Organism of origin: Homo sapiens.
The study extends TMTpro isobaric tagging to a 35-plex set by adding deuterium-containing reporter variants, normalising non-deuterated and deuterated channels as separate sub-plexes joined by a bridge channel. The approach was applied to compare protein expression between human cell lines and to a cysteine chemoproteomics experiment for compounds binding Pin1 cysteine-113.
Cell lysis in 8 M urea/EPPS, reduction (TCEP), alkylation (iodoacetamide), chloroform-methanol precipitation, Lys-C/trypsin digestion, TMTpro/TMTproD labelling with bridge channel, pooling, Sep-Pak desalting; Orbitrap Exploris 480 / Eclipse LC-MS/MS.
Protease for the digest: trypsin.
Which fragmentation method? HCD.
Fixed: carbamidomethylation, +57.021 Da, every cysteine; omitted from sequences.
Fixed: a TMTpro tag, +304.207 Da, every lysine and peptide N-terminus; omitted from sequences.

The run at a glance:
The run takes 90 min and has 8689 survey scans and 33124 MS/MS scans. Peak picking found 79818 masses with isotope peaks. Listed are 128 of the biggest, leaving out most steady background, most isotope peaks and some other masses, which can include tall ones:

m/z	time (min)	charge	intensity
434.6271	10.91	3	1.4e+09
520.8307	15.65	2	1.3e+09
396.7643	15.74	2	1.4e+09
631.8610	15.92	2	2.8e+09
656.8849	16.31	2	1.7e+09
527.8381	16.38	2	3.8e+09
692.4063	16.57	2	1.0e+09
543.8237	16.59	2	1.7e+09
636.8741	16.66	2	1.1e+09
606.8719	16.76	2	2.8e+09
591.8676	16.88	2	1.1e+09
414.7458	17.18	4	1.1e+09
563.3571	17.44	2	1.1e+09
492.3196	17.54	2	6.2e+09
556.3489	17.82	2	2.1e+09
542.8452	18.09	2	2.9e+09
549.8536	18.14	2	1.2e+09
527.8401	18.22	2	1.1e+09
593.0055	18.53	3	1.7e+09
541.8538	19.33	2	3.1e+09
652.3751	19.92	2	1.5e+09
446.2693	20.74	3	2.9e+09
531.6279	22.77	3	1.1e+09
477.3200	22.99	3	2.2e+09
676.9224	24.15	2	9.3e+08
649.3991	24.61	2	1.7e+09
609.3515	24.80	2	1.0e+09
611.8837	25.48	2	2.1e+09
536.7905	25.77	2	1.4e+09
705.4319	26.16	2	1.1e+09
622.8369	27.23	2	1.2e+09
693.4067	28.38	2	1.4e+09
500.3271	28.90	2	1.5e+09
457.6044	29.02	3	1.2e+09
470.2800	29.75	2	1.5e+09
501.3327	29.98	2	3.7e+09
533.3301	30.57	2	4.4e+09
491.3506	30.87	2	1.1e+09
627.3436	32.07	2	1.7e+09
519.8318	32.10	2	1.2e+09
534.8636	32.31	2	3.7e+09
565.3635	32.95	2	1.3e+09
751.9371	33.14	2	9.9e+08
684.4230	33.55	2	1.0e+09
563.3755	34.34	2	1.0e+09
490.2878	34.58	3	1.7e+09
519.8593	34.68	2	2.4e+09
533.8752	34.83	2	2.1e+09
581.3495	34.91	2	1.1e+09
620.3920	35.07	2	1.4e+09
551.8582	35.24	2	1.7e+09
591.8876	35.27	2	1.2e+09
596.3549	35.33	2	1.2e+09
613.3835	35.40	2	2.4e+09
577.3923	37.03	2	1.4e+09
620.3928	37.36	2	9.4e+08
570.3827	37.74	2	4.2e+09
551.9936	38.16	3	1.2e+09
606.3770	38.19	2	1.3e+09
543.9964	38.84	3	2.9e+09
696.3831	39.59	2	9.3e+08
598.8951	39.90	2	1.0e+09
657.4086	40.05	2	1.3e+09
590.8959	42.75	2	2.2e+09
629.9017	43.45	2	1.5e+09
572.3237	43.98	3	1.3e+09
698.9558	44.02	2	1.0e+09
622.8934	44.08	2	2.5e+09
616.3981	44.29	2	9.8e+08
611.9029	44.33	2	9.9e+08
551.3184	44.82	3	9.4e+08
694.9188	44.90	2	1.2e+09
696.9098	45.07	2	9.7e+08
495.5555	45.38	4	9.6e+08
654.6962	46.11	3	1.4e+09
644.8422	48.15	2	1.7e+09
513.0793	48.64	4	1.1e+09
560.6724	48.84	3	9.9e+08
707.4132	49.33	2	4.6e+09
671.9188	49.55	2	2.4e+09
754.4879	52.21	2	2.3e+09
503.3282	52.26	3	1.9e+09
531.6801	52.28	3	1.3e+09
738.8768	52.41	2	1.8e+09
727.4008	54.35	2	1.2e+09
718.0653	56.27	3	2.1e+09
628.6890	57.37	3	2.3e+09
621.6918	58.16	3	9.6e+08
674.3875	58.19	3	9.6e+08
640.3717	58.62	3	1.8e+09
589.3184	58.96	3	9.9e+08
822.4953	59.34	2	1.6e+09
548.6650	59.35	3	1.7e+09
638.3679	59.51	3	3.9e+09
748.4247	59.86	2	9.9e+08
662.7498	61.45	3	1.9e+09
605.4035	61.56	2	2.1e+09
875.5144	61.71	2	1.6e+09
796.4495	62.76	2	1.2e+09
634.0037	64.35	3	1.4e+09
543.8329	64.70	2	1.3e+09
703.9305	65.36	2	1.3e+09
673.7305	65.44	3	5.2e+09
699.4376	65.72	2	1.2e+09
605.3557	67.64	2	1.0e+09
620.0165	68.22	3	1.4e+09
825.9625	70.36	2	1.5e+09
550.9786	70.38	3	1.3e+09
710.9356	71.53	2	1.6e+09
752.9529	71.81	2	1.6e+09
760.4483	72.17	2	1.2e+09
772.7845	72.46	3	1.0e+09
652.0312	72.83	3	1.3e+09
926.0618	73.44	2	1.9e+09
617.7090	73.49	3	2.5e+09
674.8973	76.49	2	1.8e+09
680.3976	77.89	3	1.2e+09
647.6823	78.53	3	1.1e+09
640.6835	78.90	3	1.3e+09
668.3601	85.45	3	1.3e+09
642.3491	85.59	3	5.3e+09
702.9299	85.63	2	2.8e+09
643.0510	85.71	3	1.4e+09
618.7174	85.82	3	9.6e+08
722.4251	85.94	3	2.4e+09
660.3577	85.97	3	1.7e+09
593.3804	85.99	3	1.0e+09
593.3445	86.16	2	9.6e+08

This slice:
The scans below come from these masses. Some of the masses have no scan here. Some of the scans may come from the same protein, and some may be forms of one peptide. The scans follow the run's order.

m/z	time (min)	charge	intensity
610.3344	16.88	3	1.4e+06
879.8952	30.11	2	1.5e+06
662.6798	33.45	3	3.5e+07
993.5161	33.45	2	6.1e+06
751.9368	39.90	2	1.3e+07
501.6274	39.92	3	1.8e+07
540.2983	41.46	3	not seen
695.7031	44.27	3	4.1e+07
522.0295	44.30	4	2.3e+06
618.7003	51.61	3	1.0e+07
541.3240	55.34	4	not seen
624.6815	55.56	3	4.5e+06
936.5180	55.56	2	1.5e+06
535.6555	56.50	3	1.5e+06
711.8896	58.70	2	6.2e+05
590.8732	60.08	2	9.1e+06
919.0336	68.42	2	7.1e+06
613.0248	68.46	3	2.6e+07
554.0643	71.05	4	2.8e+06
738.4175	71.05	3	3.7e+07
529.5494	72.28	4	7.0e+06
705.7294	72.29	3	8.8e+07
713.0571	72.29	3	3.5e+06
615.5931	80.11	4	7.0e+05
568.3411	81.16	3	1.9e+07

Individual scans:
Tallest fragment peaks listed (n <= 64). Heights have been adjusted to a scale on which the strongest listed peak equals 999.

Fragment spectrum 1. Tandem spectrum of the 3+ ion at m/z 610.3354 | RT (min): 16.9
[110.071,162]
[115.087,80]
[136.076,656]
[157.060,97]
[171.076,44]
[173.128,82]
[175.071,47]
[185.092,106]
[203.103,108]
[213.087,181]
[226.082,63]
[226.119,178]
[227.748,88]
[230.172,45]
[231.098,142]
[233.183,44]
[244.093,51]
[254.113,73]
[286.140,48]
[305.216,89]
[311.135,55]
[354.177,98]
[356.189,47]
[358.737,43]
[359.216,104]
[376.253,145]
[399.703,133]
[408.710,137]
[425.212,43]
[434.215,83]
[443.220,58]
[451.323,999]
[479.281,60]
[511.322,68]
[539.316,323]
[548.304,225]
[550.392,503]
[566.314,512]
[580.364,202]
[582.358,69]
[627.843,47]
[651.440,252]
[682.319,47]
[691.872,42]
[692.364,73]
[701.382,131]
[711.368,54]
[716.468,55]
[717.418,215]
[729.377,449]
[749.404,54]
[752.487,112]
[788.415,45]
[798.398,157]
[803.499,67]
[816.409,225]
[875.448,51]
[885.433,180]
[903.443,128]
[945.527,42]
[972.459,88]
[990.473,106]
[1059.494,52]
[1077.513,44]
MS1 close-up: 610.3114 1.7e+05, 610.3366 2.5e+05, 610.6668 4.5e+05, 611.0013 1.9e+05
Candidate: SSSYSSSSTTVK
Certainty: 90%
Could also be: none found
Protein: Proteinase-activated receptor 2 (F2RL1, P55085)
Peak assignments:
[110.071,162] (n/a)
[115.087,80] (n/a)
[136.076,656] (imm(Y))
[157.060,97] (int. SS-H2O)
[171.076,44] (n/a)
[173.128,82] (n/a)
[175.071,47] (int. SS)
[185.092,106] (int. TT-H2O)
[203.103,108] (int. TT)
[213.087,181] (n/a)
[226.082,63] (n/a)
[226.119,178] (n/a)
[227.748,88] (n/a)
[230.172,45] (n/a)
[231.098,142] (n/a)
[233.183,44] (n/a)
[244.093,51] (n/a)
[254.113,73] (n/a)
[286.140,48] (n/a)
[305.216,89] (tag ion)
[311.135,55] (n/a)
[354.177,98] (n/a)
[356.189,47] (n/a)
[358.737,43] (n/a)
[359.216,104] (n/a)
[376.253,145] (n/a)
[399.703,133] (n/a)
[408.710,137] (n/a)
[425.212,43] (n/a)
[434.215,83] (n/a)
[443.220,58] (n/a)
[451.323,999] (y1)
[479.281,60] (b2)
[511.322,68] (n/a)
[539.316,323] (n/a)
[548.304,225] (b3-H2O)
[550.392,503] (y2)
[566.314,512] (b3)
[580.364,202] (n/a)
[582.358,69] (n/a)
[627.843,47] (n/a)
[651.440,252] (y3)
[682.319,47] (n/a)
[691.872,42] (n/a)
[692.364,73] (n/a)
[701.382,131] (a4)
[711.368,54] (b4-H2O)
[716.468,55] (n/a)
[717.418,215] (n/a)
[729.377,449] (b4)
[749.404,54] (n/a)
[752.487,112] (y4)
[788.415,45] (a5)
[798.398,157] (b5-H2O)
[803.499,67] (n/a)
[816.409,225] (b5)
[875.448,51] (a6)
[885.433,180] (b6-H2O)
[903.443,128] (b6)
[945.527,42] (n/a)
[972.459,88] (b7-H2O)
[990.473,106] (b7)
[1059.494,52] (b8-H2O)
[1077.513,44] (b8)

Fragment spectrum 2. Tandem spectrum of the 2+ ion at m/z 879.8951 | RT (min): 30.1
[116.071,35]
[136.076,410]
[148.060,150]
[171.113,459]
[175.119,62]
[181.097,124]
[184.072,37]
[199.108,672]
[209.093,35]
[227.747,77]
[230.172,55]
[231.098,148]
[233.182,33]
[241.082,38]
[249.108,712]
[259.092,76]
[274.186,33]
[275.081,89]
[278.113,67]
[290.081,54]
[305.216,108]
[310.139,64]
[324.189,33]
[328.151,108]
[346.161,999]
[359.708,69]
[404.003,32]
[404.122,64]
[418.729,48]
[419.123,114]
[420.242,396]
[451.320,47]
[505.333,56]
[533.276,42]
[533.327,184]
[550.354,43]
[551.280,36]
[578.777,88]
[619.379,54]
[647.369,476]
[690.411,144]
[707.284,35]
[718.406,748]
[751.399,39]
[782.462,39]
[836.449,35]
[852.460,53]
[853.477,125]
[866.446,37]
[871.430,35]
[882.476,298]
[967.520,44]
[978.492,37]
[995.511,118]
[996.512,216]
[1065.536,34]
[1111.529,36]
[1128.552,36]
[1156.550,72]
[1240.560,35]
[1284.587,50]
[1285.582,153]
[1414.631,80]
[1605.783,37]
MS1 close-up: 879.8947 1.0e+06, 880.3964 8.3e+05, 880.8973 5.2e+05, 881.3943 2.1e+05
Candidate: DINAYNCEEPTE
Certainty: 99%
Could also be: none found
Protein: Peroxiredoxin-6 (PRDX6, P30041)
Peak assignments:
[116.071,35] (n/a)
[136.076,410] (imm(Y))
[148.060,150] (y1)
[171.113,459] (int. PT-CO)
[175.119,62] (n/a)
[181.097,124] (int. PT-H2O)
[184.072,37] (n/a)
[199.108,672] (int. PT)
[209.093,35] (n/a)
[227.747,77] (n/a)
[230.172,55] (n/a)
[231.098,148] (y2-H2O)
[233.182,33] (n/a)
[241.082,38] (int. EE-H2O)
[249.108,712] (y2)
[259.092,76] (int. EE)
[274.186,33] (n/a)
[275.081,89] (int. NC)
[278.113,67] (int. YN)
[290.081,54] (int. CE)
[305.216,108] (tag ion)
[310.139,64] (n/a)
[324.189,33] (n/a)
[328.151,108] (y3-H2O)
[346.161,999] (y3)
[359.708,69] (n/a)
[404.003,32] (n/a)
[404.122,64] (int. NCE)
[418.729,48] (n/a)
[419.123,114] (int. CEE)
[420.242,396] (b1)
[451.320,47] (n/a)
[505.333,56] (a2)
[533.276,42] (n/a)
[533.327,184] (b2)
[550.354,43] (n/a)
[551.280,36] (n/a)
[578.777,88] (n/a)
[619.379,54] (a3)
[647.369,476] (b3)
[690.411,144] (a4)
[707.284,35] (n/a)
[718.406,748] (b4)
[751.399,39] (n/a)
[782.462,39] (n/a)
[836.449,35] (n/a)
[852.460,53] (n/a)
[853.477,125] (n/a)
[866.446,37] (n/a)
[871.430,35] (n/a)
[882.476,298] (n/a)
[967.520,44] (a6)
[978.492,37] (b6-NH3)
[995.511,118] (b6)
[996.512,216] (n/a)
[1065.536,34] (n/a)
[1111.529,36] (n/a)
[1128.552,36] (n/a)
[1156.550,72] (n/a)
[1240.560,35] (n/a)
[1284.587,50] (b8)
[1285.582,153] (n/a)
[1414.631,80] (n/a)
[1605.783,37] (n/a)

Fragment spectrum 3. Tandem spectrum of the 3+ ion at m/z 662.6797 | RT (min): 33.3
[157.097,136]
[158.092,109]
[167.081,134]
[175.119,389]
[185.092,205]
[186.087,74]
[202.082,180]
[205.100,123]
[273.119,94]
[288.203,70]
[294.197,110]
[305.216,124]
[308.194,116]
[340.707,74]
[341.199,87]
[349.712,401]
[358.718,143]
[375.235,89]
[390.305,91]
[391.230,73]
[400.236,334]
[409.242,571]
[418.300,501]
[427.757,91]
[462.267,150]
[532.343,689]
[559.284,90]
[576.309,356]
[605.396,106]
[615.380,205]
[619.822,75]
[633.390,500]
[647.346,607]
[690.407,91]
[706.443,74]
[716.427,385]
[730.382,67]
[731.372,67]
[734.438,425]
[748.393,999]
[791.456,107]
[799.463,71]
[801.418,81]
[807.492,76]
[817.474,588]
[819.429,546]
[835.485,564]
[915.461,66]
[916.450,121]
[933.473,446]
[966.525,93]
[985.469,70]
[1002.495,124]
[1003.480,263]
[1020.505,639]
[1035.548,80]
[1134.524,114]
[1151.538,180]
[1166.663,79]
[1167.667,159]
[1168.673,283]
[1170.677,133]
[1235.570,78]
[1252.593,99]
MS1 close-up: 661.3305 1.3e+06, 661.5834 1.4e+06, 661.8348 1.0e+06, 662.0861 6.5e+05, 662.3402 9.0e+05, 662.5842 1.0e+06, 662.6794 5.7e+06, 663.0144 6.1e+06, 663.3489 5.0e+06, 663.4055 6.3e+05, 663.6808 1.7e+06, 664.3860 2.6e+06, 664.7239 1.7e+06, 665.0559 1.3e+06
Candidate: LNTTTMSNATANSSIR
Certainty: 99%
Could also be: none found
Protein: Protein regulator of cytokinesis 1 (PRC1, O43663)
Peak assignments:
[157.097,136] (n/a)
[158.092,109] (y1-NH3)
[167.081,134] (n/a)
[175.119,389] (y1)
[185.092,205] (n/a)
[186.087,74] (int. NA)
[202.082,180] (int. SN)
[205.100,123] (n/a)
[273.119,94] (int. SNA)
[288.203,70] (y2)
[294.197,110] (n/a)
[305.216,124] (tag ion)
[308.194,116] (n/a)
[340.707,74] (n/a)
[341.199,87] (n/a)
[349.712,401] (n/a)
[358.718,143] (n/a)
[375.235,89] (y3)
[390.305,91] (a1)
[391.230,73] (n/a)
[400.236,334] (n/a)
[409.242,571] (n/a)
[418.300,501] (b1)
[427.757,91] (n/a)
[462.267,150] (y4)
[532.343,689] (b2)
[559.284,90] (y5-NH3)
[576.309,356] (y5)
[605.396,106] (a3)
[615.380,205] (b3-H2O)
[619.822,75] (n/a)
[633.390,500] (b3)
[647.346,607] (y6)
[690.407,91] (n/a)
[706.443,74] (a4)
[716.427,385] (b4-H2O)
[730.382,67] (y7-H2O)
[731.372,67] (y7-NH3)
[734.438,425] (b4)
[748.393,999] (y7)
[791.456,107] (n/a)
[799.463,71] (n/a)
[801.418,81] (y8-H2O)
[807.492,76] (a5)
[817.474,588] (b5-H2O)
[819.429,546] (y8)
[835.485,564] (b5)
[915.461,66] (y9-H2O)
[916.450,121] (y9-NH3)
[933.473,446] (y9)
[966.525,93] (b6)
[985.469,70] (n/a)
[1002.495,124] (y10-H2O)
[1003.480,263] (y10-NH3)
[1020.505,639] (y10)
[1035.548,80] (b7-H2O)
[1134.524,114] (y11-NH3)
[1151.538,180] (y11)
[1166.663,79] (n/a)
[1167.667,159] (n/a)
[1168.673,283] (n/a)
[1170.677,133] (n/a)
[1235.570,78] (y12-NH3)
[1252.593,99] (y12)

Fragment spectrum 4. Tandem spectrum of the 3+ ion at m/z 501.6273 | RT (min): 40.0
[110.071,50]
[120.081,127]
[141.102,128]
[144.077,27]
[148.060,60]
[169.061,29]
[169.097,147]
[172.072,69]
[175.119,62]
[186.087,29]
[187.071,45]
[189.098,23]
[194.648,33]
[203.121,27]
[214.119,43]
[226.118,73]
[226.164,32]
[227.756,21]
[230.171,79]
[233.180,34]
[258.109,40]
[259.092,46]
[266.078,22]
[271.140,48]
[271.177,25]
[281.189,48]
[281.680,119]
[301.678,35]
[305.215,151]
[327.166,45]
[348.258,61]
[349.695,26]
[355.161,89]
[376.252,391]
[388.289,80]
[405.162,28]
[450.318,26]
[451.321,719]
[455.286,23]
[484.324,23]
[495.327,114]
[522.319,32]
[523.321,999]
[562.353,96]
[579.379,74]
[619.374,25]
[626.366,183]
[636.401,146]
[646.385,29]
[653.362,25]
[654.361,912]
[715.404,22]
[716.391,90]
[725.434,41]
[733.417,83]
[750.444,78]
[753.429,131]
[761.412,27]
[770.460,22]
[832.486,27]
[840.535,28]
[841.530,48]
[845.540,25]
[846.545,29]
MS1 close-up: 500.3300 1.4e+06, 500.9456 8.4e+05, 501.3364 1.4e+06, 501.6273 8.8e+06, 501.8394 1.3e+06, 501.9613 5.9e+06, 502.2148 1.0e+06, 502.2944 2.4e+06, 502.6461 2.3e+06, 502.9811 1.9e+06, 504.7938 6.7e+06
Candidate: AFMVNGQK
Certainty: 99%
Could also be: none found
Protein: Protein regulator of cytokinesis 1 (PRC1, O43663)
Peak assignments:
[110.071,50] (n/a)
[120.081,127] (imm(F))
[141.102,128] (n/a)
[144.077,27] (int. NG-CO)
[148.060,60] (n/a)
[169.061,29] (n/a)
[169.097,147] (n/a)
[172.072,69] (int. NG)
[175.119,62] (n/a)
[186.087,29] (int. GQ)
[187.071,45] (n/a)
[189.098,23] (n/a)
[194.648,33] (n/a)
[203.121,27] (n/a)
[214.119,43] (int. VN)
[226.118,73] (n/a)
[226.164,32] (y1(2+))
[227.756,21] (n/a)
[230.171,79] (n/a)
[233.180,34] (n/a)
[258.109,40] (n/a)
[259.092,46] (n/a)
[266.078,22] (n/a)
[271.140,48] (int. VNG)
[271.177,25] (n/a)
[281.189,48] (n/a)
[281.680,119] (y2-NH3(2+))
[301.678,35] (n/a)
[305.215,151] (tag ion)
[327.166,45] (n/a)
[348.258,61] (a1)
[349.695,26] (n/a)
[355.161,89] (n/a)
[376.252,391] (b1)
[388.289,80] (n/a)
[405.162,28] (n/a)
[450.318,26] (n/a)
[451.321,719] (y1)
[455.286,23] (n/a)
[484.324,23] (n/a)
[495.327,114] (a2)
[522.319,32] (n/a)
[523.321,999] (b2)
[562.353,96] (y2-NH3)
[579.379,74] (y2)
[619.374,25] (y3-NH3)
[626.366,183] (a3)
[636.401,146] (y3)
[646.385,29] (n/a)
[653.362,25] (n/a)
[654.361,912] (b3)
[715.404,22] (n/a)
[716.391,90] (n/a)
[725.434,41] (a4)
[733.417,83] (y4-NH3)
[750.444,78] (y4)
[753.429,131] (b4)
[761.412,27] (n/a)
[770.460,22] (n/a)
[832.486,27] (y5-NH3)
[840.535,28] (n/a)
[841.530,48] (n/a)
[845.540,25] (n/a)
[846.545,29] (n/a)

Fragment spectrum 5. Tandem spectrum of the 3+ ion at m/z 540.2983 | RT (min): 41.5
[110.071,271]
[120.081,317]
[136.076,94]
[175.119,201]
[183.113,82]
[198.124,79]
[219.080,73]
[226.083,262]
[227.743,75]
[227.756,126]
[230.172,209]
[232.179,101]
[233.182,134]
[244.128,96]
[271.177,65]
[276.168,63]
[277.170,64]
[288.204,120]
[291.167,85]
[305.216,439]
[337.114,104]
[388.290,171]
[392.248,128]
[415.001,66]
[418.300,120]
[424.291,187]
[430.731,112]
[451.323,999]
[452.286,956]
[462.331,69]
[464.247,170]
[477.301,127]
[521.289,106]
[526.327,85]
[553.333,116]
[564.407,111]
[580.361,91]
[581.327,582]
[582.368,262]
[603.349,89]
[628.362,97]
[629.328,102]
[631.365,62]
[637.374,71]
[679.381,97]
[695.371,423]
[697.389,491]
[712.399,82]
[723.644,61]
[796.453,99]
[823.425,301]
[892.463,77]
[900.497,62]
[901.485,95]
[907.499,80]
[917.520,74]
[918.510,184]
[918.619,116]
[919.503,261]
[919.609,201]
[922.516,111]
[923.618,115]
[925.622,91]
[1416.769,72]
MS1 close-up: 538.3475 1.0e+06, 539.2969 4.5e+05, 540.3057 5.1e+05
Candidate: FENQVDMK
Certainty: 99%
Could also be: none found
Protein: Short transient receptor potential channel 4-associated protein (TRPC4AP, Q8TEL6)
Peak assignments:
[110.071,271] (n/a)
[120.081,317] (imm(F))
[136.076,94] (n/a)
[175.119,201] (n/a)
[183.113,82] (n/a)
[198.124,79] (n/a)
[219.080,73] (n/a)
[226.083,262] (n/a)
[227.743,75] (n/a)
[227.756,126] (n/a)
[230.172,209] (n/a)
[232.179,101] (n/a)
[233.182,134] (n/a)
[244.128,96] (n/a)
[271.177,65] (n/a)
[276.168,63] (n/a)
[277.170,64] (n/a)
[288.204,120] (n/a)
[291.167,85] (n/a)
[305.216,439] (tag ion)
[337.114,104] (n/a)
[388.290,171] (n/a)
[392.248,128] (n/a)
[415.001,66] (n/a)
[418.300,120] (n/a)
[424.291,187] (a1)
[430.731,112] (n/a)
[451.323,999] (y1)
[452.286,956] (b1)
[462.331,69] (n/a)
[464.247,170] (n/a)
[477.301,127] (n/a)
[521.289,106] (n/a)
[526.327,85] (n/a)
[553.333,116] (a2)
[564.407,111] (n/a)
[580.361,91] (n/a)
[581.327,582] (b2)
[582.368,262] (y2)
[603.349,89] (n/a)
[628.362,97] (n/a)
[629.328,102] (n/a)
[631.365,62] (n/a)
[637.374,71] (n/a)
[679.381,97] (y3-H2O)
[695.371,423] (b3)
[697.389,491] (y3)
[712.399,82] (n/a)
[723.644,61] (n/a)
[796.453,99] (y4)
[823.425,301] (b4)
[892.463,77] (n/a)
[900.497,62] (n/a)
[901.485,95] (n/a)
[907.499,80] (y5-NH3)
[917.520,74] (n/a)
[918.510,184] (n/a)
[918.619,116] (n/a)
[919.503,261] (n/a)
[919.609,201] (n/a)
[922.516,111] (n/a)
[923.618,115] (n/a)
[925.622,91] (n/a)
[1416.769,72] (n/a)

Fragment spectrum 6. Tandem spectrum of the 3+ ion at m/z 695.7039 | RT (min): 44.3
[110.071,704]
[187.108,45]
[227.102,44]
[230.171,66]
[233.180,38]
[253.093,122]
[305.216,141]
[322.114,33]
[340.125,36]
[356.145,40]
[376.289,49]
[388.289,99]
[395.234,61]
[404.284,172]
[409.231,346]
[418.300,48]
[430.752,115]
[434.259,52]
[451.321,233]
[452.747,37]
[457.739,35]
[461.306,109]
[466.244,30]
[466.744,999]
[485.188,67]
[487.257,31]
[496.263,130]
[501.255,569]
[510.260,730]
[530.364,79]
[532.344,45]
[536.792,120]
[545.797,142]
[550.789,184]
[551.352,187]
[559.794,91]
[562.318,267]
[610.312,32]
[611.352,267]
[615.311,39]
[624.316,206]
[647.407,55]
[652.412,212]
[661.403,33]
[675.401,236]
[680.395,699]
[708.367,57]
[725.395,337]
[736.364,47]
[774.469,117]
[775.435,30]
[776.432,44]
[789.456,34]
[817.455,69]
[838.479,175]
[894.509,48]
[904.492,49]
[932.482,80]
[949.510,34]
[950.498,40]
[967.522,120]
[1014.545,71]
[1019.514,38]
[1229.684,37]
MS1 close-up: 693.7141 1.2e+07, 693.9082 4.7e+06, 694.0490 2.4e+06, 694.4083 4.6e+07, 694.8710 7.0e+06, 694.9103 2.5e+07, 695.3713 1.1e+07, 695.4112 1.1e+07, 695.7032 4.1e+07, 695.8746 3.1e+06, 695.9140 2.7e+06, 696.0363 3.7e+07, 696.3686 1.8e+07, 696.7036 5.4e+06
Candidate: VFEHDSVELNCK
Certainty: 99%
Could also be: none found
Protein: S-formylglutathione hydrolase (ESD, P10768)
Peak assignments:
[110.071,704] (imm(H))
[187.108,45] (int. SV)
[227.102,44] (n/a)
[230.171,66] (n/a)
[233.180,38] (n/a)
[253.093,122] (int. HD)
[305.216,141] (tag ion)
[322.114,33] (int. HDS-H2O)
[340.125,36] (int. HDS)
[356.145,40] (n/a)
[376.289,49] (a1)
[388.289,99] (n/a)
[395.234,61] (n/a)
[404.284,172] (b1)
[409.231,346] (b4(2+))
[418.300,48] (n/a)
[430.752,115] (n/a)
[434.259,52] (n/a)
[451.321,233] (y1)
[452.747,37] (n/a)
[457.739,35] (b5-H2O(2+))
[461.306,109] (n/a)
[466.244,30] (n/a)
[466.744,999] (b5(2+))
[485.188,67] (n/a)
[487.257,31] (n/a)
[496.263,130] (n/a)
[501.255,569] (b6-H2O(2+))
[510.260,730] (b6(2+))
[530.364,79] (n/a)
[532.344,45] (n/a)
[536.792,120] (n/a)
[545.797,142] (n/a)
[550.789,184] (b7-H2O(2+))
[551.352,187] (b2)
[559.794,91] (b7(2+))
[562.318,267] (n/a)
[610.312,32] (n/a)
[611.352,267] (y2)
[615.311,39] (b8-H2O(2+))
[624.316,206] (b8(2+))
[647.407,55] (n/a)
[652.412,212] (n/a)
[661.403,33] (n/a)
[675.401,236] (n/a)
[680.395,699] (b3)
[708.367,57] (y3-NH3)
[725.395,337] (y3)
[736.364,47] (n/a)
[774.469,117] (n/a)
[775.435,30] (n/a)
[776.432,44] (n/a)
[789.456,34] (a4)
[817.455,69] (b4)
[838.479,175] (y4)
[894.509,48] (n/a)
[904.492,49] (a5)
[932.482,80] (b5)
[949.510,34] (y5-H2O)
[950.498,40] (y5-NH3)
[967.522,120] (y5)
[1014.545,71] (n/a)
[1019.514,38] (b6)
[1229.684,37] (n/a)

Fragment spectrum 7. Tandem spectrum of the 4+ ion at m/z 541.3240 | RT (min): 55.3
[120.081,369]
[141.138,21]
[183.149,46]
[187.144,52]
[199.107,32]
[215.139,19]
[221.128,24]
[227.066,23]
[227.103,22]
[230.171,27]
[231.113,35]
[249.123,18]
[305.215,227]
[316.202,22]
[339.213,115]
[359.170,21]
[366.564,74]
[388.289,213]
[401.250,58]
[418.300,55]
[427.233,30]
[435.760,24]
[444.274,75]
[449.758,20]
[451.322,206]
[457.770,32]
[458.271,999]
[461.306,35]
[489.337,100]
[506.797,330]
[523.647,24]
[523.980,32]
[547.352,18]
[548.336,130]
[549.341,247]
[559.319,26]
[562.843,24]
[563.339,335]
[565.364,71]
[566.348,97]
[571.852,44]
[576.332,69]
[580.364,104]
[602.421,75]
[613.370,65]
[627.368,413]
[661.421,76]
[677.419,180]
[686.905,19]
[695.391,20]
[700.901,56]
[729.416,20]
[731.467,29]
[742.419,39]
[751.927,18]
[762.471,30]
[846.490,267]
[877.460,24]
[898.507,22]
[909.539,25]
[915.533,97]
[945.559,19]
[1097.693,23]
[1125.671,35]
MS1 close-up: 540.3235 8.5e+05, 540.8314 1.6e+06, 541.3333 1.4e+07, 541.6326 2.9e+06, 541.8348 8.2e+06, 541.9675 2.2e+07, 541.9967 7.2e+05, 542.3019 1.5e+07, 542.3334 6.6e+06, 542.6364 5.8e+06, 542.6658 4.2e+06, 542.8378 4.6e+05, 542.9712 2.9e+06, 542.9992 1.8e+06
Candidate: TRPAANPIQFTLN(-17.03)K
Certainty: 30%
Could also be: none of these (70%)
Protein: Ribonucleoside-diphosphate reductase large subunit (RRM1, P23921), if the peptide is right
Peak assignments:
[120.081,369] (imm(F))
[141.138,21] (n/a)
[183.149,46] (n/a)
[187.144,52] (int. TL-CO)
[199.107,32] (n/a)
[215.139,19] (int. TL)
[221.128,24] (int. FT-CO)
[227.066,23] (n/a)
[227.103,22] (n/a)
[230.171,27] (n/a)
[231.113,35] (int. FT-H2O)
[249.123,18] (int. FT)
[305.215,227] (tag ion)
[316.202,22] (n/a)
[339.213,115] (n/a)
[359.170,21] (n/a)
[366.564,74] (n/a)
[388.289,213] (n/a)
[401.250,58] (b5(2+))
[418.300,55] (n/a)
[427.233,30] (n/a)
[435.760,24] (n/a)
[444.274,75] (n/a)
[449.758,20] (b6-NH3(2+))
[451.322,206] (y1)
[457.770,32] (n/a)
[458.271,999] (b6(2+))
[461.306,35] (n/a)
[489.337,100] (n/a)
[506.797,330] (b7(2+))
[523.647,24] (n/a)
[523.980,32] (n/a)
[547.352,18] (n/a)
[548.336,130] (y2)
[549.341,247] (n/a)
[559.319,26] (n/a)
[562.843,24] (n/a)
[563.339,335] (b8(2+))
[565.364,71] (n/a)
[566.348,97] (n/a)
[571.852,44] (n/a)
[576.332,69] (n/a)
[580.364,104] (n/a)
[602.421,75] (n/a)
[613.370,65] (n/a)
[627.368,413] (b9(2+))
[661.421,76] (y3)
[677.419,180] (n/a)
[686.905,19] (n/a)
[695.391,20] (n/a)
[700.901,56] (b10(2+))
[729.416,20] (n/a)
[731.467,29] (n/a)
[742.419,39] (b11-H2O(2+))
[751.927,18] (n/a)
[762.471,30] (y4)
[846.490,267] (n/a)
[877.460,24] (n/a)
[898.507,22] (b6-NH3)
[909.539,25] (y5)
[915.533,97] (b6)
[945.559,19] (n/a)
[1097.693,23] (n/a)
[1125.671,35] (b8)

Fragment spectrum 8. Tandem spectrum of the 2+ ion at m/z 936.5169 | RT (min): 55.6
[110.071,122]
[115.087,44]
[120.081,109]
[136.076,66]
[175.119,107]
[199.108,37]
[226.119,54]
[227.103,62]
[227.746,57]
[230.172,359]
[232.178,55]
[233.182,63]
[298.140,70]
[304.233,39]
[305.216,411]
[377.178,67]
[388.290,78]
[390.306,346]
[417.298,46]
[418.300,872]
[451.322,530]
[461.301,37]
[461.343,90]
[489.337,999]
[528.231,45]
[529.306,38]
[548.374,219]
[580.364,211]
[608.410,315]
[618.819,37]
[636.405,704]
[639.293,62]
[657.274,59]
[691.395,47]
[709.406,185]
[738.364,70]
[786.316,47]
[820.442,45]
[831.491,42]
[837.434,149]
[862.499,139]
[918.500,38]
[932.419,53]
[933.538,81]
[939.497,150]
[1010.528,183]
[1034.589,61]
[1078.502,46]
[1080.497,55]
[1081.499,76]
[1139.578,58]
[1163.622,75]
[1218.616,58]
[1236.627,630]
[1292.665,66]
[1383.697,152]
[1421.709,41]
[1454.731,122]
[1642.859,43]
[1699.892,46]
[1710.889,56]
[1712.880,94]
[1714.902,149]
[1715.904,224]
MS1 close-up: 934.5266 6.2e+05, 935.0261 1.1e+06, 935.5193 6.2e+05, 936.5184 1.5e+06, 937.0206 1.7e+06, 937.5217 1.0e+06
Candidate: LAFPEATEEEK
Certainty: 99%
Could also be: none found
Protein: Carboxylesterase 3 (CES3, Q6UWW8)
Peak assignments:
[110.071,122] (n/a)
[115.087,44] (n/a)
[120.081,109] (imm(F))
[136.076,66] (n/a)
[175.119,107] (n/a)
[199.108,37] (int. PE-CO)
[226.119,54] (n/a)
[227.103,62] (int. PE)
[227.746,57] (n/a)
[230.172,359] (n/a)
[232.178,55] (n/a)
[233.182,63] (n/a)
[298.140,70] (int. PEA)
[304.233,39] (n/a)
[305.216,411] (tag ion)
[377.178,67] (n/a)
[388.290,78] (n/a)
[390.306,346] (a1)
[417.298,46] (n/a)
[418.300,872] (b1)
[451.322,530] (y1)
[461.301,37] (n/a)
[461.343,90] (a2)
[489.337,999] (b2)
[528.231,45] (int. PEATE)
[529.306,38] (n/a)
[548.374,219] (n/a)
[580.364,211] (y2)
[608.410,315] (a3)
[618.819,37] (y8(2+))
[636.405,704] (b3)
[639.293,62] (n/a)
[657.274,59] (int. PEATEE)
[691.395,47] (y3-H2O)
[709.406,185] (y3)
[738.364,70] (n/a)
[786.316,47] (n/a)
[820.442,45] (y4-H2O)
[831.491,42] (n/a)
[837.434,149] (n/a)
[862.499,139] (b5)
[918.500,38] (n/a)
[932.419,53] (n/a)
[933.538,81] (b6)
[939.497,150] (y5)
[1010.528,183] (y6)
[1034.589,61] (b7)
[1078.502,46] (n/a)
[1080.497,55] (n/a)
[1081.499,76] (n/a)
[1139.578,58] (y7)
[1163.622,75] (b8)
[1218.616,58] (y8-H2O)
[1236.627,630] (y8)
[1292.665,66] (b9)
[1383.697,152] (y9)
[1421.709,41] (b10)
[1454.731,122] (y10)
[1642.859,43] (n/a)
[1699.892,46] (n/a)
[1710.889,56] (n/a)
[1712.880,94] (n/a)
[1714.902,149] (n/a)
[1715.904,224] (n/a)

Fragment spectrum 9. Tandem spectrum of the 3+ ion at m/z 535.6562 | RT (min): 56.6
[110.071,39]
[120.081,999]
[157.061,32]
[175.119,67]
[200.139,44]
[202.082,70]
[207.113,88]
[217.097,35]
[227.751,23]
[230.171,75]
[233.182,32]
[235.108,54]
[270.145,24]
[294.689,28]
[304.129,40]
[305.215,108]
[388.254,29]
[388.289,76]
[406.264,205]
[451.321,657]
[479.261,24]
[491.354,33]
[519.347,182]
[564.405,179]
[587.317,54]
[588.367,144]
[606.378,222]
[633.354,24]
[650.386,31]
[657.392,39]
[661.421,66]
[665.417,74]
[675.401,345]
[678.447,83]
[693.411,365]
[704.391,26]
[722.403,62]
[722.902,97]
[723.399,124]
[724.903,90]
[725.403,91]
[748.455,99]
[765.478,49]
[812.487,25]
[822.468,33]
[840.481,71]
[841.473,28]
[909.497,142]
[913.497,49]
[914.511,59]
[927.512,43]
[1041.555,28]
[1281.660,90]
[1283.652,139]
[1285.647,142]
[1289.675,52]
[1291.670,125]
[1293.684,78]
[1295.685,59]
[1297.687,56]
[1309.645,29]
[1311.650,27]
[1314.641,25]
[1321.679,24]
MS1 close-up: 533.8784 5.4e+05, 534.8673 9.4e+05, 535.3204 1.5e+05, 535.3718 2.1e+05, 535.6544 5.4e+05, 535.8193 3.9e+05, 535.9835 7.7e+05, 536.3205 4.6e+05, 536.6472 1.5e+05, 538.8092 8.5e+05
Candidate: TLSSFSNLK
Certainty: 99%
Could also be: none found
Protein: Zinc finger protein 296 (ZNF296, Q8WUU4)
Peak assignments:
[110.071,39] (n/a)
[120.081,999] (imm(F))
[157.061,32] (n/a)
[175.119,67] (n/a)
[200.139,44] (n/a)
[202.082,70] (int. SN)
[207.113,88] (int. SF-CO)
[217.097,35] (int. SF-H2O)
[227.751,23] (n/a)
[230.171,75] (n/a)
[233.182,32] (n/a)
[235.108,54] (int. SF)
[270.145,24] (n/a)
[294.689,28] (n/a)
[304.129,40] (n/a)
[305.215,108] (tag ion)
[388.254,29] (n/a)
[388.289,76] (n/a)
[406.264,205] (b1)
[451.321,657] (y1)
[479.261,24] (n/a)
[491.354,33] (a2)
[519.347,182] (b2)
[564.405,179] (y2)
[587.317,54] (n/a)
[588.367,144] (b3-H2O)
[606.378,222] (b3)
[633.354,24] (n/a)
[650.386,31] (n/a)
[657.392,39] (n/a)
[661.421,66] (y3-NH3)
[665.417,74] (a4)
[675.401,345] (b4-H2O)
[678.447,83] (y3)
[693.411,365] (b4)
[704.391,26] (n/a)
[722.403,62] (n/a)
[722.902,97] (n/a)
[723.399,124] (n/a)
[724.903,90] (n/a)
[725.403,91] (n/a)
[748.455,99] (y4-NH3)
[765.478,49] (y4)
[812.487,25] (a5)
[822.468,33] (b5-H2O)
[840.481,71] (b5)
[841.473,28] (n/a)
[909.497,142] (b6-H2O)
[913.497,49] (n/a)
[914.511,59] (n/a)
[927.512,43] (b6)
[1041.555,28] (b7)
[1281.660,90] (n/a)
[1283.652,139] (n/a)
[1285.647,142] (n/a)
[1289.675,52] (n/a)
[1291.670,125] (n/a)
[1293.684,78] (n/a)
[1295.685,59] (n/a)
[1297.687,56] (n/a)
[1309.645,29] (n/a)
[1311.650,27] (n/a)
[1314.641,25] (n/a)
[1321.679,24] (n/a)

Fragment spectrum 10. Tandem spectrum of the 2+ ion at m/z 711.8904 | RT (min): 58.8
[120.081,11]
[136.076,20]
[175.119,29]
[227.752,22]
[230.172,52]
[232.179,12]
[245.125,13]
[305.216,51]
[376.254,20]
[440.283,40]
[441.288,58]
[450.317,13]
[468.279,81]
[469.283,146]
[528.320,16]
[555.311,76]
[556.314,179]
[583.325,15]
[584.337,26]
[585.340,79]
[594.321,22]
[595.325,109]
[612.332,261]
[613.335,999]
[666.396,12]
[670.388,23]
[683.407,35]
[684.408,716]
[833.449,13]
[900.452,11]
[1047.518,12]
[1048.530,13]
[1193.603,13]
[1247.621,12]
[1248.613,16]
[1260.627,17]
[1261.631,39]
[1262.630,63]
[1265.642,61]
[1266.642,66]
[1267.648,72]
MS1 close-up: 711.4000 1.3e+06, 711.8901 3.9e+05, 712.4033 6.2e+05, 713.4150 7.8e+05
Candidate: AFFYASGLSR
Certainty: 90%
Could also be: none found
Protein: Zinc finger protein 850 (ZNF850, A8MQ14)
Peak assignments:
[120.081,11] (imm(F))
[136.076,20] (imm(Y))
[175.119,29] (y1)
[227.752,22] (n/a)
[230.172,52] (n/a)
[232.179,12] (n/a)
[245.125,13] (y2-NH3)
[305.216,51] (tag ion)
[376.254,20] (b1)
[440.283,40] (n/a)
[441.288,58] (n/a)
[450.317,13] (n/a)
[468.279,81] (n/a)
[469.283,146] (n/a)
[528.320,16] (n/a)
[555.311,76] (n/a)
[556.314,179] (n/a)
[583.325,15] (n/a)
[584.337,26] (n/a)
[585.340,79] (n/a)
[594.321,22] (n/a)
[595.325,109] (n/a)
[612.332,261] (n/a)
[613.335,999] (n/a)
[666.396,12] (n/a)
[670.388,23] (b3)
[683.407,35] (n/a)
[684.408,716] (n/a)
[833.449,13] (b4)
[900.452,11] (y8)
[1047.518,12] (y9)
[1048.530,13] (b7)
[1193.603,13] (n/a)
[1247.621,12] (n/a)
[1248.613,16] (n/a)
[1260.627,17] (n/a)
[1261.631,39] (n/a)
[1262.630,63] (n/a)
[1265.642,61] (n/a)
[1266.642,66] (n/a)
[1267.648,72] (n/a)

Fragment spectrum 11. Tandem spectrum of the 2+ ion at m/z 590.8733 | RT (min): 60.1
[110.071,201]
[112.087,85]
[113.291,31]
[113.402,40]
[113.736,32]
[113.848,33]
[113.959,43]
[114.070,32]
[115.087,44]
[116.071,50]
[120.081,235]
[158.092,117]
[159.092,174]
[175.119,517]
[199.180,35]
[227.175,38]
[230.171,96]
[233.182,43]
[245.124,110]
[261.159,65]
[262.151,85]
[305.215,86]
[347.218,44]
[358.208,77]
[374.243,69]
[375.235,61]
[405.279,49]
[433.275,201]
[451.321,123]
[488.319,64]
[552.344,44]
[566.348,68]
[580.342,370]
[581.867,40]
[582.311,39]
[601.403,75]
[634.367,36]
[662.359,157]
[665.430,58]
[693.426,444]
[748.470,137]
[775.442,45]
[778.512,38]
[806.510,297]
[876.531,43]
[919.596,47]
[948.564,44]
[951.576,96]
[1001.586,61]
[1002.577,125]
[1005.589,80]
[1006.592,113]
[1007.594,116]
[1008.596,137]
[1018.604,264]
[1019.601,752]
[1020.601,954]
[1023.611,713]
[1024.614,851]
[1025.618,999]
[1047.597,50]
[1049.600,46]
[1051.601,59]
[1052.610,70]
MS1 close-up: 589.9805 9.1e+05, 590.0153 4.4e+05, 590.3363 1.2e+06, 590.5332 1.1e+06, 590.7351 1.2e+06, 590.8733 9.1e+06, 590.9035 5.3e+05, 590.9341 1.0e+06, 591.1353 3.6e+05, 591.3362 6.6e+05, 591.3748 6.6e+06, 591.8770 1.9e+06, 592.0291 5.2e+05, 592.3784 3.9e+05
Candidate: QFLLLSR
Certainty: 99%
Could also be: none found
Protein: E3 ubiquitin-protein ligase HECTD3 (HECTD3, Q5T447)
Peak assignments:
[110.071,201] (n/a)
[112.087,85] (imm(R-NH3))
[113.291,31] (n/a)
[113.402,40] (n/a)
[113.736,32] (n/a)
[113.848,33] (n/a)
[113.959,43] (n/a)
[114.070,32] (n/a)
[115.087,44] (n/a)
[116.071,50] (n/a)
[120.081,235] (imm(F))
[158.092,117] (y1-NH3)
[159.092,174] (n/a)
[175.119,517] (y1)
[199.180,35] (n/a)
[227.175,38] (n/a)
[230.171,96] (n/a)
[233.182,43] (n/a)
[245.124,110] (y2-NH3)
[261.159,65] (n/a)
[262.151,85] (y2)
[305.215,86] (tag ion)
[347.218,44] (n/a)
[358.208,77] (y3-NH3)
[374.243,69] (int. FLL)
[375.235,61] (y3)
[405.279,49] (a1)
[433.275,201] (b1)
[451.321,123] (n/a)
[488.319,64] (y4)
[552.344,44] (a2)
[566.348,68] (n/a)
[580.342,370] (b2)
[581.867,40] (prec-H2O(2+))
[582.311,39] (n/a)
[601.403,75] (y5)
[634.367,36] (n/a)
[662.359,157] (n/a)
[665.430,58] (a3)
[693.426,444] (b3)
[748.470,137] (y6)
[775.442,45] (n/a)
[778.512,38] (a4)
[806.510,297] (b4)
[876.531,43] (n/a)
[919.596,47] (b5)
[948.564,44] (n/a)
[951.576,96] (n/a)
[1001.586,61] (n/a)
[1002.577,125] (n/a)
[1005.589,80] (n/a)
[1006.592,113] (n/a)
[1007.594,116] (n/a)
[1008.596,137] (n/a)
[1018.604,264] (n/a)
[1019.601,752] (n/a)
[1020.601,954] (n/a)
[1023.611,713] (n/a)
[1024.614,851] (n/a)
[1025.618,999] (n/a)
[1047.597,50] (n/a)
[1049.600,46] (n/a)
[1051.601,59] (n/a)
[1052.610,70] (n/a)

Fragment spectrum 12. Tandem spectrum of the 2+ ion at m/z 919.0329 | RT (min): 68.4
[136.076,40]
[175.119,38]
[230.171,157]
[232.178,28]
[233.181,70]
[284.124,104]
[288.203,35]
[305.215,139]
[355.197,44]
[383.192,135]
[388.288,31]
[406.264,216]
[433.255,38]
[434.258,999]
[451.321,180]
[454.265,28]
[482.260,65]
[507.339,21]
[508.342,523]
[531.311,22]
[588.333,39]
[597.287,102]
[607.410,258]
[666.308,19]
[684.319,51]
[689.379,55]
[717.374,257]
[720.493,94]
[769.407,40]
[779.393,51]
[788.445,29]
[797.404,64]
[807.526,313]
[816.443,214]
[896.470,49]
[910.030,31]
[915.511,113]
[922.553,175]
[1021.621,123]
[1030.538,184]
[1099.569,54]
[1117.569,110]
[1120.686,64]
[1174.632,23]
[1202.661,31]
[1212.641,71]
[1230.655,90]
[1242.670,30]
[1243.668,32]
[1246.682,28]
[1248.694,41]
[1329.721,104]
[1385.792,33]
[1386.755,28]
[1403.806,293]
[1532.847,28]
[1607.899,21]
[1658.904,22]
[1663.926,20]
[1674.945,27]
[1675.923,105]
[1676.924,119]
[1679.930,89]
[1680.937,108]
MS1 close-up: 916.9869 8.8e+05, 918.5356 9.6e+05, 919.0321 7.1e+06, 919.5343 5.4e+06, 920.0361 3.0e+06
Candidate: EPGEVVDSLVGK
Certainty: 99%
Could also be: none found
Protein: Spindlin-1 (SPIN1, Q9Y657) (or a close relative)
Peak assignments:
[136.076,40] (n/a)
[175.119,38] (n/a)
[230.171,157] (n/a)
[232.178,28] (n/a)
[233.181,70] (n/a)
[284.124,104] (int. PGE)
[288.203,35] (n/a)
[305.215,139] (tag ion)
[355.197,44] (n/a)
[383.192,135] (int. PGEV)
[388.288,31] (n/a)
[406.264,216] (a1)
[433.255,38] (n/a)
[434.258,999] (b1)
[451.321,180] (y1)
[454.265,28] (n/a)
[482.260,65] (int. PGEVV)
[507.339,21] (n/a)
[508.342,523] (y2)
[531.311,22] (b2)
[588.333,39] (b3)
[597.287,102] (int. PGEVVD)
[607.410,258] (y3)
[666.308,19] (n/a)
[684.319,51] (n/a)
[689.379,55] (a4)
[717.374,257] (b4)
[720.493,94] (y4)
[769.407,40] (n/a)
[779.393,51] (n/a)
[788.445,29] (a5)
[797.404,64] (n/a)
[807.526,313] (y5)
[816.443,214] (b5)
[896.470,49] (n/a)
[910.030,31] (prec-H2O(2+))
[915.511,113] (b6)
[922.553,175] (y6)
[1021.621,123] (y7)
[1030.538,184] (b7)
[1099.569,54] (b8-H2O)
[1117.569,110] (b8)
[1120.686,64] (y8)
[1174.632,23] (n/a)
[1202.661,31] (a9)
[1212.641,71] (b9-H2O)
[1230.655,90] (b9)
[1242.670,30] (n/a)
[1243.668,32] (n/a)
[1246.682,28] (n/a)
[1248.694,41] (n/a)
[1329.721,104] (b10)
[1385.792,33] (y11-H2O)
[1386.755,28] (b11)
[1403.806,293] (y11)
[1532.847,28] (n/a)
[1607.899,21] (n/a)
[1658.904,22] (n/a)
[1663.926,20] (n/a)
[1674.945,27] (n/a)
[1675.923,105] (n/a)
[1676.924,119] (n/a)
[1679.930,89] (n/a)
[1680.937,108] (n/a)

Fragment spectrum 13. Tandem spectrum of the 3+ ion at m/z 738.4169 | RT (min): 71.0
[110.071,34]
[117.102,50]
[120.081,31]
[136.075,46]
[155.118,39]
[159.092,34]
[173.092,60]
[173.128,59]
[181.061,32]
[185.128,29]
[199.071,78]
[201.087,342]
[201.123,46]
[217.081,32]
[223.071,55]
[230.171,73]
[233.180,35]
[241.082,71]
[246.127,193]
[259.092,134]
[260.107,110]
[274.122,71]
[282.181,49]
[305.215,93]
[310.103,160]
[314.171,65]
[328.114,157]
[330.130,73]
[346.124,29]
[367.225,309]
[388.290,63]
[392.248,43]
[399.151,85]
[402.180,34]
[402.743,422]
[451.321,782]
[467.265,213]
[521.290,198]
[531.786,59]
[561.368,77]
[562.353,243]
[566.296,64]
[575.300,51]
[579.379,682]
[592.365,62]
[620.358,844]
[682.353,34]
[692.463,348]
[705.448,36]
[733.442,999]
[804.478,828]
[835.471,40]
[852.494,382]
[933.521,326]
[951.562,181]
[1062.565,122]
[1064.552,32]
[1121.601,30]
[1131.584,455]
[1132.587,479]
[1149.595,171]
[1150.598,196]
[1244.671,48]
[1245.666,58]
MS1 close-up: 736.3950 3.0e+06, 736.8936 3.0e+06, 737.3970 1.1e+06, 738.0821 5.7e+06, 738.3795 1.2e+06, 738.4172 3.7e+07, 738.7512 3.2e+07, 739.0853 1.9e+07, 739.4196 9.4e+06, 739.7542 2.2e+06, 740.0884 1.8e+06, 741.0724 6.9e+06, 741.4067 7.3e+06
Candidate: SEVLAEESIVCLQK
Certainty: 99%
Could also be: none found
Protein: Protein regulator of cytokinesis 1 (PRC1, O43663)
Peak assignments:
[110.071,34] (n/a)
[117.102,50] (n/a)
[120.081,31] (n/a)
[136.075,46] (n/a)
[155.118,39] (n/a)
[159.092,34] (n/a)
[173.092,60] (int. AE-CO)
[173.128,59] (int. SI-CO)
[181.061,32] (n/a)
[185.128,29] (int. LA)
[199.071,78] (int. ES-H2O)
[201.087,342] (int. AE)
[201.123,46] (int. SI)
[217.081,32] (int. ES)
[223.071,55] (n/a)
[230.171,73] (n/a)
[233.180,35] (n/a)
[241.082,71] (int. EE-H2O)
[246.127,193] (int. CL-CO)
[259.092,134] (int. EE)
[260.107,110] (int. VC)
[274.122,71] (int. CL)
[282.181,49] (n/a)
[305.215,93] (tag ion)
[310.103,160] (n/a)
[314.171,65] (int. LAE)
[328.114,157] (int. EES-H2O)
[330.130,73] (int. AEE)
[346.124,29] (int. EES)
[367.225,309] (n/a)
[388.290,63] (n/a)
[392.248,43] (b1)
[399.151,85] (n/a)
[402.180,34] (int. CLQ)
[402.743,422] (n/a)
[451.321,782] (y1)
[467.265,213] (n/a)
[521.290,198] (b2)
[531.786,59] (n/a)
[561.368,77] (y2-H2O)
[562.353,243] (y2-NH3)
[566.296,64] (n/a)
[575.300,51] (n/a)
[579.379,682] (y2)
[592.365,62] (a3)
[620.358,844] (b3)
[682.353,34] (n/a)
[692.463,348] (y3)
[705.448,36] (a4)
[733.442,999] (b4)
[804.478,828] (b5)
[835.471,40] (y4-NH3)
[852.494,382] (y4)
[933.521,326] (b6)
[951.562,181] (y5)
[1062.565,122] (b7)
[1064.552,32] (n/a)
[1121.601,30] (a8)
[1131.584,455] (b8-H2O)
[1132.587,479] (b8-H2O 13C)
[1149.595,171] (b8)
[1150.598,196] (b8 13C)
[1244.671,48] (b9-H2O)
[1245.666,58] (b9-H2O 13C)

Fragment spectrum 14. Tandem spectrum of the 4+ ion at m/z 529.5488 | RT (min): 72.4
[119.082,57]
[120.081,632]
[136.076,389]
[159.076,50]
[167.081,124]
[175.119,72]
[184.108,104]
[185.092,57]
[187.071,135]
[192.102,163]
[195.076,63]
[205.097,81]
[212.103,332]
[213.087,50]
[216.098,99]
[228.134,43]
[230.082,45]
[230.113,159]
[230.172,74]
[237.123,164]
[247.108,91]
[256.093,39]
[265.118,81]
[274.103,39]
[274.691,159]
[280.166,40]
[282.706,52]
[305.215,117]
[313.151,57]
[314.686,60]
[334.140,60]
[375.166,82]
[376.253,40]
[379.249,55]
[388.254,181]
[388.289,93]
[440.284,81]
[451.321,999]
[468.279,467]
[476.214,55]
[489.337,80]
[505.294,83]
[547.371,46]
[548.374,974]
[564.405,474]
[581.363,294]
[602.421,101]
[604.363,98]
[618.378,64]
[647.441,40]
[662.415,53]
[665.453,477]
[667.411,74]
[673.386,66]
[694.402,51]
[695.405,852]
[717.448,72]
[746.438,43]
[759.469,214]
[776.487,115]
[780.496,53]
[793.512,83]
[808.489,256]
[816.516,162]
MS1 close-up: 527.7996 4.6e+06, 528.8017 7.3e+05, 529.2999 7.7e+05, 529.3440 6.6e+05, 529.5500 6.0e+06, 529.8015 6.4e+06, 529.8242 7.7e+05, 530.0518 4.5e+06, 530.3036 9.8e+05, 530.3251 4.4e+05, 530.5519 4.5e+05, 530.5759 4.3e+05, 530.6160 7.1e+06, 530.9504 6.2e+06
Candidate: YLNIFGESQPNPK
Certainty: 99%
Could also be: none found
Protein: Electrogenic aspartate/glutamate antiporter SLC25A13, mitochondrial (SLC25A13, Q9UJS0)
Peak assignments:
[119.082,57] (n/a)
[120.081,632] (imm(F))
[136.076,389] (imm(Y))
[159.076,50] (int. GE-CO)
[167.081,124] (n/a)
[175.119,72] (n/a)
[184.108,104] (int. PN-CO)
[185.092,57] (n/a)
[187.071,135] (int. GE)
[192.102,163] (n/a)
[195.076,63] (n/a)
[205.097,81] (int. FG)
[212.103,332] (int. PN)
[213.087,50] (n/a)
[216.098,99] (int. SQ)
[228.134,43] (int. LN)
[230.082,45] (n/a)
[230.113,159] (n/a)
[230.172,74] (n/a)
[237.123,164] (n/a)
[247.108,91] (n/a)
[256.093,39] (int. GES-H2O)
[265.118,81] (n/a)
[274.103,39] (int. GES)
[274.691,159] (y2(2+))
[280.166,40] (n/a)
[282.706,52] (n/a)
[305.215,117] (tag ion)
[313.151,57] (int. SQP)
[314.686,60] (n/a)
[334.140,60] (int. FGE)
[375.166,82] (n/a)
[376.253,40] (n/a)
[379.249,55] (n/a)
[388.254,181] (n/a)
[388.289,93] (n/a)
[440.284,81] (a1)
[451.321,999] (y1)
[468.279,467] (b1)
[476.214,55] (n/a)
[489.337,80] (n/a)
[505.294,83] (n/a)
[547.371,46] (n/a)
[548.374,974] (y2)
[564.405,474] (n/a)
[581.363,294] (b2)
[602.421,101] (n/a)
[604.363,98] (n/a)
[618.378,64] (n/a)
[647.441,40] (n/a)
[662.415,53] (y3)
[665.453,477] (n/a)
[667.411,74] (a3)
[673.386,66] (n/a)
[694.402,51] (n/a)
[695.405,852] (b3)
[717.448,72] (n/a)
[746.438,43] (n/a)
[759.469,214] (y4)
[776.487,115] (n/a)
[780.496,53] (a4)
[793.512,83] (n/a)
[808.489,256] (b4)
[816.516,162] (n/a)

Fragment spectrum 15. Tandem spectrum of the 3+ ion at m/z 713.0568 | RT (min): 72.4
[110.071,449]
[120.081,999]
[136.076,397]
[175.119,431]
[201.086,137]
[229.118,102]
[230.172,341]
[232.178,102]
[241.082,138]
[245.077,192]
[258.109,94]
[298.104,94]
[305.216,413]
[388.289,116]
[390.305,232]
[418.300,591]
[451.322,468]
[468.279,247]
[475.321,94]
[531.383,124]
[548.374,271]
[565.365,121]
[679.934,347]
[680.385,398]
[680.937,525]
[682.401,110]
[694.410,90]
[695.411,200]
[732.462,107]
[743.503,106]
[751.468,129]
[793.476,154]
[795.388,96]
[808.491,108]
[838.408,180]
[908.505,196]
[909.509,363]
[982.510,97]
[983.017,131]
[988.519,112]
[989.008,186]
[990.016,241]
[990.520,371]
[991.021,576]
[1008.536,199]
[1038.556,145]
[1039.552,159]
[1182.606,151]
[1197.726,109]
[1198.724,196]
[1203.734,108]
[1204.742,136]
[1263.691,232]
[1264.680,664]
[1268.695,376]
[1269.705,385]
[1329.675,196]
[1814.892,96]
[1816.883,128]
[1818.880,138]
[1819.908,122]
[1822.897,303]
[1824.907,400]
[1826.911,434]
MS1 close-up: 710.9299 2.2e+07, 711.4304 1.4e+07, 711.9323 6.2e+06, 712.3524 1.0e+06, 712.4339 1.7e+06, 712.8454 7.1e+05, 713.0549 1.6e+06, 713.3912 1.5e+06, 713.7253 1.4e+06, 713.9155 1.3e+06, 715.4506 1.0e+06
Compared with scan 14, the neutral mass is about 21.98 Da heavier. The peaks in common include scan 14's b1, b3, b4, y1 and y2.
Candidate: YLNIFGESQPNPK, carrying a sodium ion in place of a proton (+21.982 Da) at an undetermined site
Certainty: 50%
Could also be: none of these (50%)
Protein: Electrogenic aspartate/glutamate antiporter SLC25A13, mitochondrial (SLC25A13, Q9UJS0), if the peptide is right
Peak assignments:
[110.071,449] (n/a)
[120.081,999] (imm(F))
[136.076,397] (imm(Y))
[175.119,431] (n/a)
[201.086,137] (n/a)
[229.118,102] (n/a)
[230.172,341] (n/a)
[232.178,102] (n/a)
[241.082,138] (n/a)
[245.077,192] (n/a)
[258.109,94] (n/a)
[298.104,94] (n/a)
[305.216,413] (tag ion)
[388.289,116] (n/a)
[390.305,232] (n/a)
[418.300,591] (n/a)
[451.322,468] (y1)
[468.279,247] (b1)
[475.321,94] (n/a)
[531.383,124] (n/a)
[548.374,271] (y2)
[565.365,121] (n/a)
[679.934,347] (n/a)
[680.385,398] (n/a)
[680.937,525] (n/a)
[682.401,110] (n/a)
[694.410,90] (n/a)
[695.411,200] (b3)
[732.462,107] (n/a)
[743.503,106] (n/a)
[751.468,129] (n/a)
[793.476,154] (n/a)
[795.388,96] (n/a)
[808.491,108] (b4)
[838.408,180] (n/a)
[908.505,196] (n/a)
[909.509,363] (n/a)
[982.510,97] (n/a)
[983.017,131] (n/a)
[988.519,112] (n/a)
[989.008,186] (n/a)
[990.016,241] (n/a)
[990.520,371] (n/a)
[991.021,576] (n/a)
[1008.536,199] (n/a)
[1038.556,145] (n/a)
[1039.552,159] (n/a)
[1182.606,151] (y8)
[1197.726,109] (n/a)
[1198.724,196] (n/a)
[1203.734,108] (n/a)
[1204.742,136] (n/a)
[1263.691,232] (n/a)
[1264.680,664] (n/a)
[1268.695,376] (n/a)
[1269.705,385] (n/a)
[1329.675,196] (y9)
[1814.892,96] (n/a)
[1816.883,128] (n/a)
[1818.880,138] (n/a)
[1819.908,122] (n/a)
[1822.897,303] (n/a)
[1824.907,400] (n/a)
[1826.911,434] (n/a)

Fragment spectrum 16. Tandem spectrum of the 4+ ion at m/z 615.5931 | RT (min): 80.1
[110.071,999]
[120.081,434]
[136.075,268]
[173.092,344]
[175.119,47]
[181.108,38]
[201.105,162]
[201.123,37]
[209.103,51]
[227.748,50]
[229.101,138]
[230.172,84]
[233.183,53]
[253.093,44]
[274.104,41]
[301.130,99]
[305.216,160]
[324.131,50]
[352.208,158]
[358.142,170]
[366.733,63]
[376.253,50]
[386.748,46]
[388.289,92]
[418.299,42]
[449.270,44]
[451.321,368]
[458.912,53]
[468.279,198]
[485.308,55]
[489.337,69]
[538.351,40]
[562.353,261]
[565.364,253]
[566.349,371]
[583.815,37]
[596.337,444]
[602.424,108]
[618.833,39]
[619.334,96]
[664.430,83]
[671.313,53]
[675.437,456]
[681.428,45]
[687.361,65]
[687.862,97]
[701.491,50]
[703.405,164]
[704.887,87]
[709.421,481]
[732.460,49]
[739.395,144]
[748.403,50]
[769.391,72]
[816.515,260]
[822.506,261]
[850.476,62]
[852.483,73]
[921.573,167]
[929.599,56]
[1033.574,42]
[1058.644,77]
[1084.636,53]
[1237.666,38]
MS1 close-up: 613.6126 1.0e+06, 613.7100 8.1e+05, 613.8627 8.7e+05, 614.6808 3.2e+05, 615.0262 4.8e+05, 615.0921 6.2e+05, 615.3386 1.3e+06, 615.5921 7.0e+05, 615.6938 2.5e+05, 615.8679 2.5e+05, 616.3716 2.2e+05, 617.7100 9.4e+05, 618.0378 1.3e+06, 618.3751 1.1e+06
Candidate: YQLLVYHADSLFHDK via the M+2 peak
Certainty: 99%
Could also be: none found
Protein: Anaphase-promoting complex subunit 7 (ANAPC7, Q9UJX3)
Peak assignments:
[110.071,999] (imm(H))
[120.081,434] (imm(F))
[136.075,268] (imm(Y))
[173.092,344] (n/a)
[175.119,47] (n/a)
[181.108,38] (int. HA-CO)
[201.105,162] (n/a)
[201.123,37] (int. SL)
[209.103,51] (int. HA)
[227.748,50] (n/a)
[229.101,138] (n/a)
[230.172,84] (n/a)
[233.183,53] (n/a)
[253.093,44] (int. HD)
[274.104,41] (int. ADS)
[301.130,99] (int. YH)
[305.216,160] (tag ion)
[324.131,50] (int. HAD)
[352.208,158] (y3(2+))
[358.142,170] (n/a)
[366.733,63] (n/a)
[376.253,50] (n/a)
[386.748,46] (n/a)
[388.289,92] (n/a)
[418.299,42] (n/a)
[449.270,44] (n/a)
[451.321,368] (y1)
[458.912,53] (n/a)
[468.279,198] (b1)
[485.308,55] (n/a)
[489.337,69] (n/a)
[538.351,40] (n/a)
[562.353,261] (n/a)
[565.364,253] (n/a)
[566.349,371] (y2)
[583.815,37] (n/a)
[596.337,444] (b2)
[602.424,108] (n/a)
[618.833,39] (y8(2+))
[619.334,96] (y8(2+) 13C)
[664.430,83] (n/a)
[671.313,53] (n/a)
[675.437,456] (n/a)
[681.428,45] (a3)
[687.361,65] (y9(2+))
[687.862,97] (y9(2+) 13C)
[701.491,50] (n/a)
[703.405,164] (y3)
[704.887,87] (n/a)
[709.421,481] (b3)
[732.460,49] (n/a)
[739.395,144] (b10-NH3(2+))
[748.403,50] (n/a)
[769.391,72] (n/a)
[816.515,260] (n/a)
[822.506,261] (b4)
[850.476,62] (y4)
[852.483,73] (n/a)
[921.573,167] (b5)
[929.599,56] (n/a)
[1033.574,42] (y6-NH3)
[1058.644,77] (n/a)
[1084.636,53] (b6)
[1237.666,38] (n/a)

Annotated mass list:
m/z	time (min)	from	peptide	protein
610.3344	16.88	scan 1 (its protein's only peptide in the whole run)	SSSYSSSSTTVK	F2RL1 (rests on one peptide)
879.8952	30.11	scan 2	DINAYNCEEPTE	PRDX6
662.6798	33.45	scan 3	LNTTTMSNATANSSIR	PRC1
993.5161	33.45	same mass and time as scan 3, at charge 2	LNTTTMSNATANSSIR	PRC1
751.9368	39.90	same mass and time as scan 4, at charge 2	AFMVNGQK	PRC1
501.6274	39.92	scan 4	AFMVNGQK	PRC1
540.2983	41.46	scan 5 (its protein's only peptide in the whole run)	FENQVDMK	TRPC4AP (rests on one peptide)
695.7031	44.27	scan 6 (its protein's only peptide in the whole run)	VFEHDSVELNCK	ESD (rests on one peptide)
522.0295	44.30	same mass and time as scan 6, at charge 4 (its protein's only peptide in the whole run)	VFEHDSVELNCK	ESD (rests on one peptide)
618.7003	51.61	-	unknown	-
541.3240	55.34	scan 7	TRPAANPIQFTLN(-17.03)K (only a guess)	RRM1, if the peptide is right
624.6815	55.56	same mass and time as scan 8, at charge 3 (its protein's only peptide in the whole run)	LAFPEATEEEK	CES3 (rests on one peptide)
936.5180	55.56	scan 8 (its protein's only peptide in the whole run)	LAFPEATEEEK	CES3 (rests on one peptide)
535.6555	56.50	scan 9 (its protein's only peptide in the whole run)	TLSSFSNLK	ZNF296 (rests on one peptide)
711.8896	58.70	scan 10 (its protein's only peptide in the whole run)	AFFYASGLSR	ZNF850 (rests on one peptide)
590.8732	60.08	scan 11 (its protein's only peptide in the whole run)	QFLLLSR	HECTD3 (rests on one peptide)
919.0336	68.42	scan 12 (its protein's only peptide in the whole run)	EPGEVVDSLVGK	SPIN1 (or a close relative) (rests on one peptide)
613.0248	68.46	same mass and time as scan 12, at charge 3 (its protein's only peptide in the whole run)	EPGEVVDSLVGK	SPIN1 (or a close relative) (rests on one peptide)
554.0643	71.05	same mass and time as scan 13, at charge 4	SEVLAEESIVCLQK	PRC1
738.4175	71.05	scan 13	SEVLAEESIVCLQK	PRC1
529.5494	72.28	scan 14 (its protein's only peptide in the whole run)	YLNIFGESQPNPK	SLC25A13 (rests on one peptide)
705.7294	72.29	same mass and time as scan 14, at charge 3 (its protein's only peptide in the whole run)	YLNIFGESQPNPK	SLC25A13 (rests on one peptide)
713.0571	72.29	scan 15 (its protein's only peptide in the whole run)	YLNIFGESQPNPK with a sodium ion in place of a proton (+21.982 Da); the site is not settled (uncertain)	SLC25A13, if the peptide is right (rests on one peptide)
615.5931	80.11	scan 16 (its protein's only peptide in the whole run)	YQLLVYHADSLFHDK via the M+2 peak	ANAPC7 (rests on one peptide)
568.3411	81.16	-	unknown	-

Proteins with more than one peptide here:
- Scans 3, 4 and 13: 3 peptides of Protein regulator of cytokinesis 1 (PRC1, O43663). These scans cover residues 4-17, 420-427 and 488-503 of its 620 residues.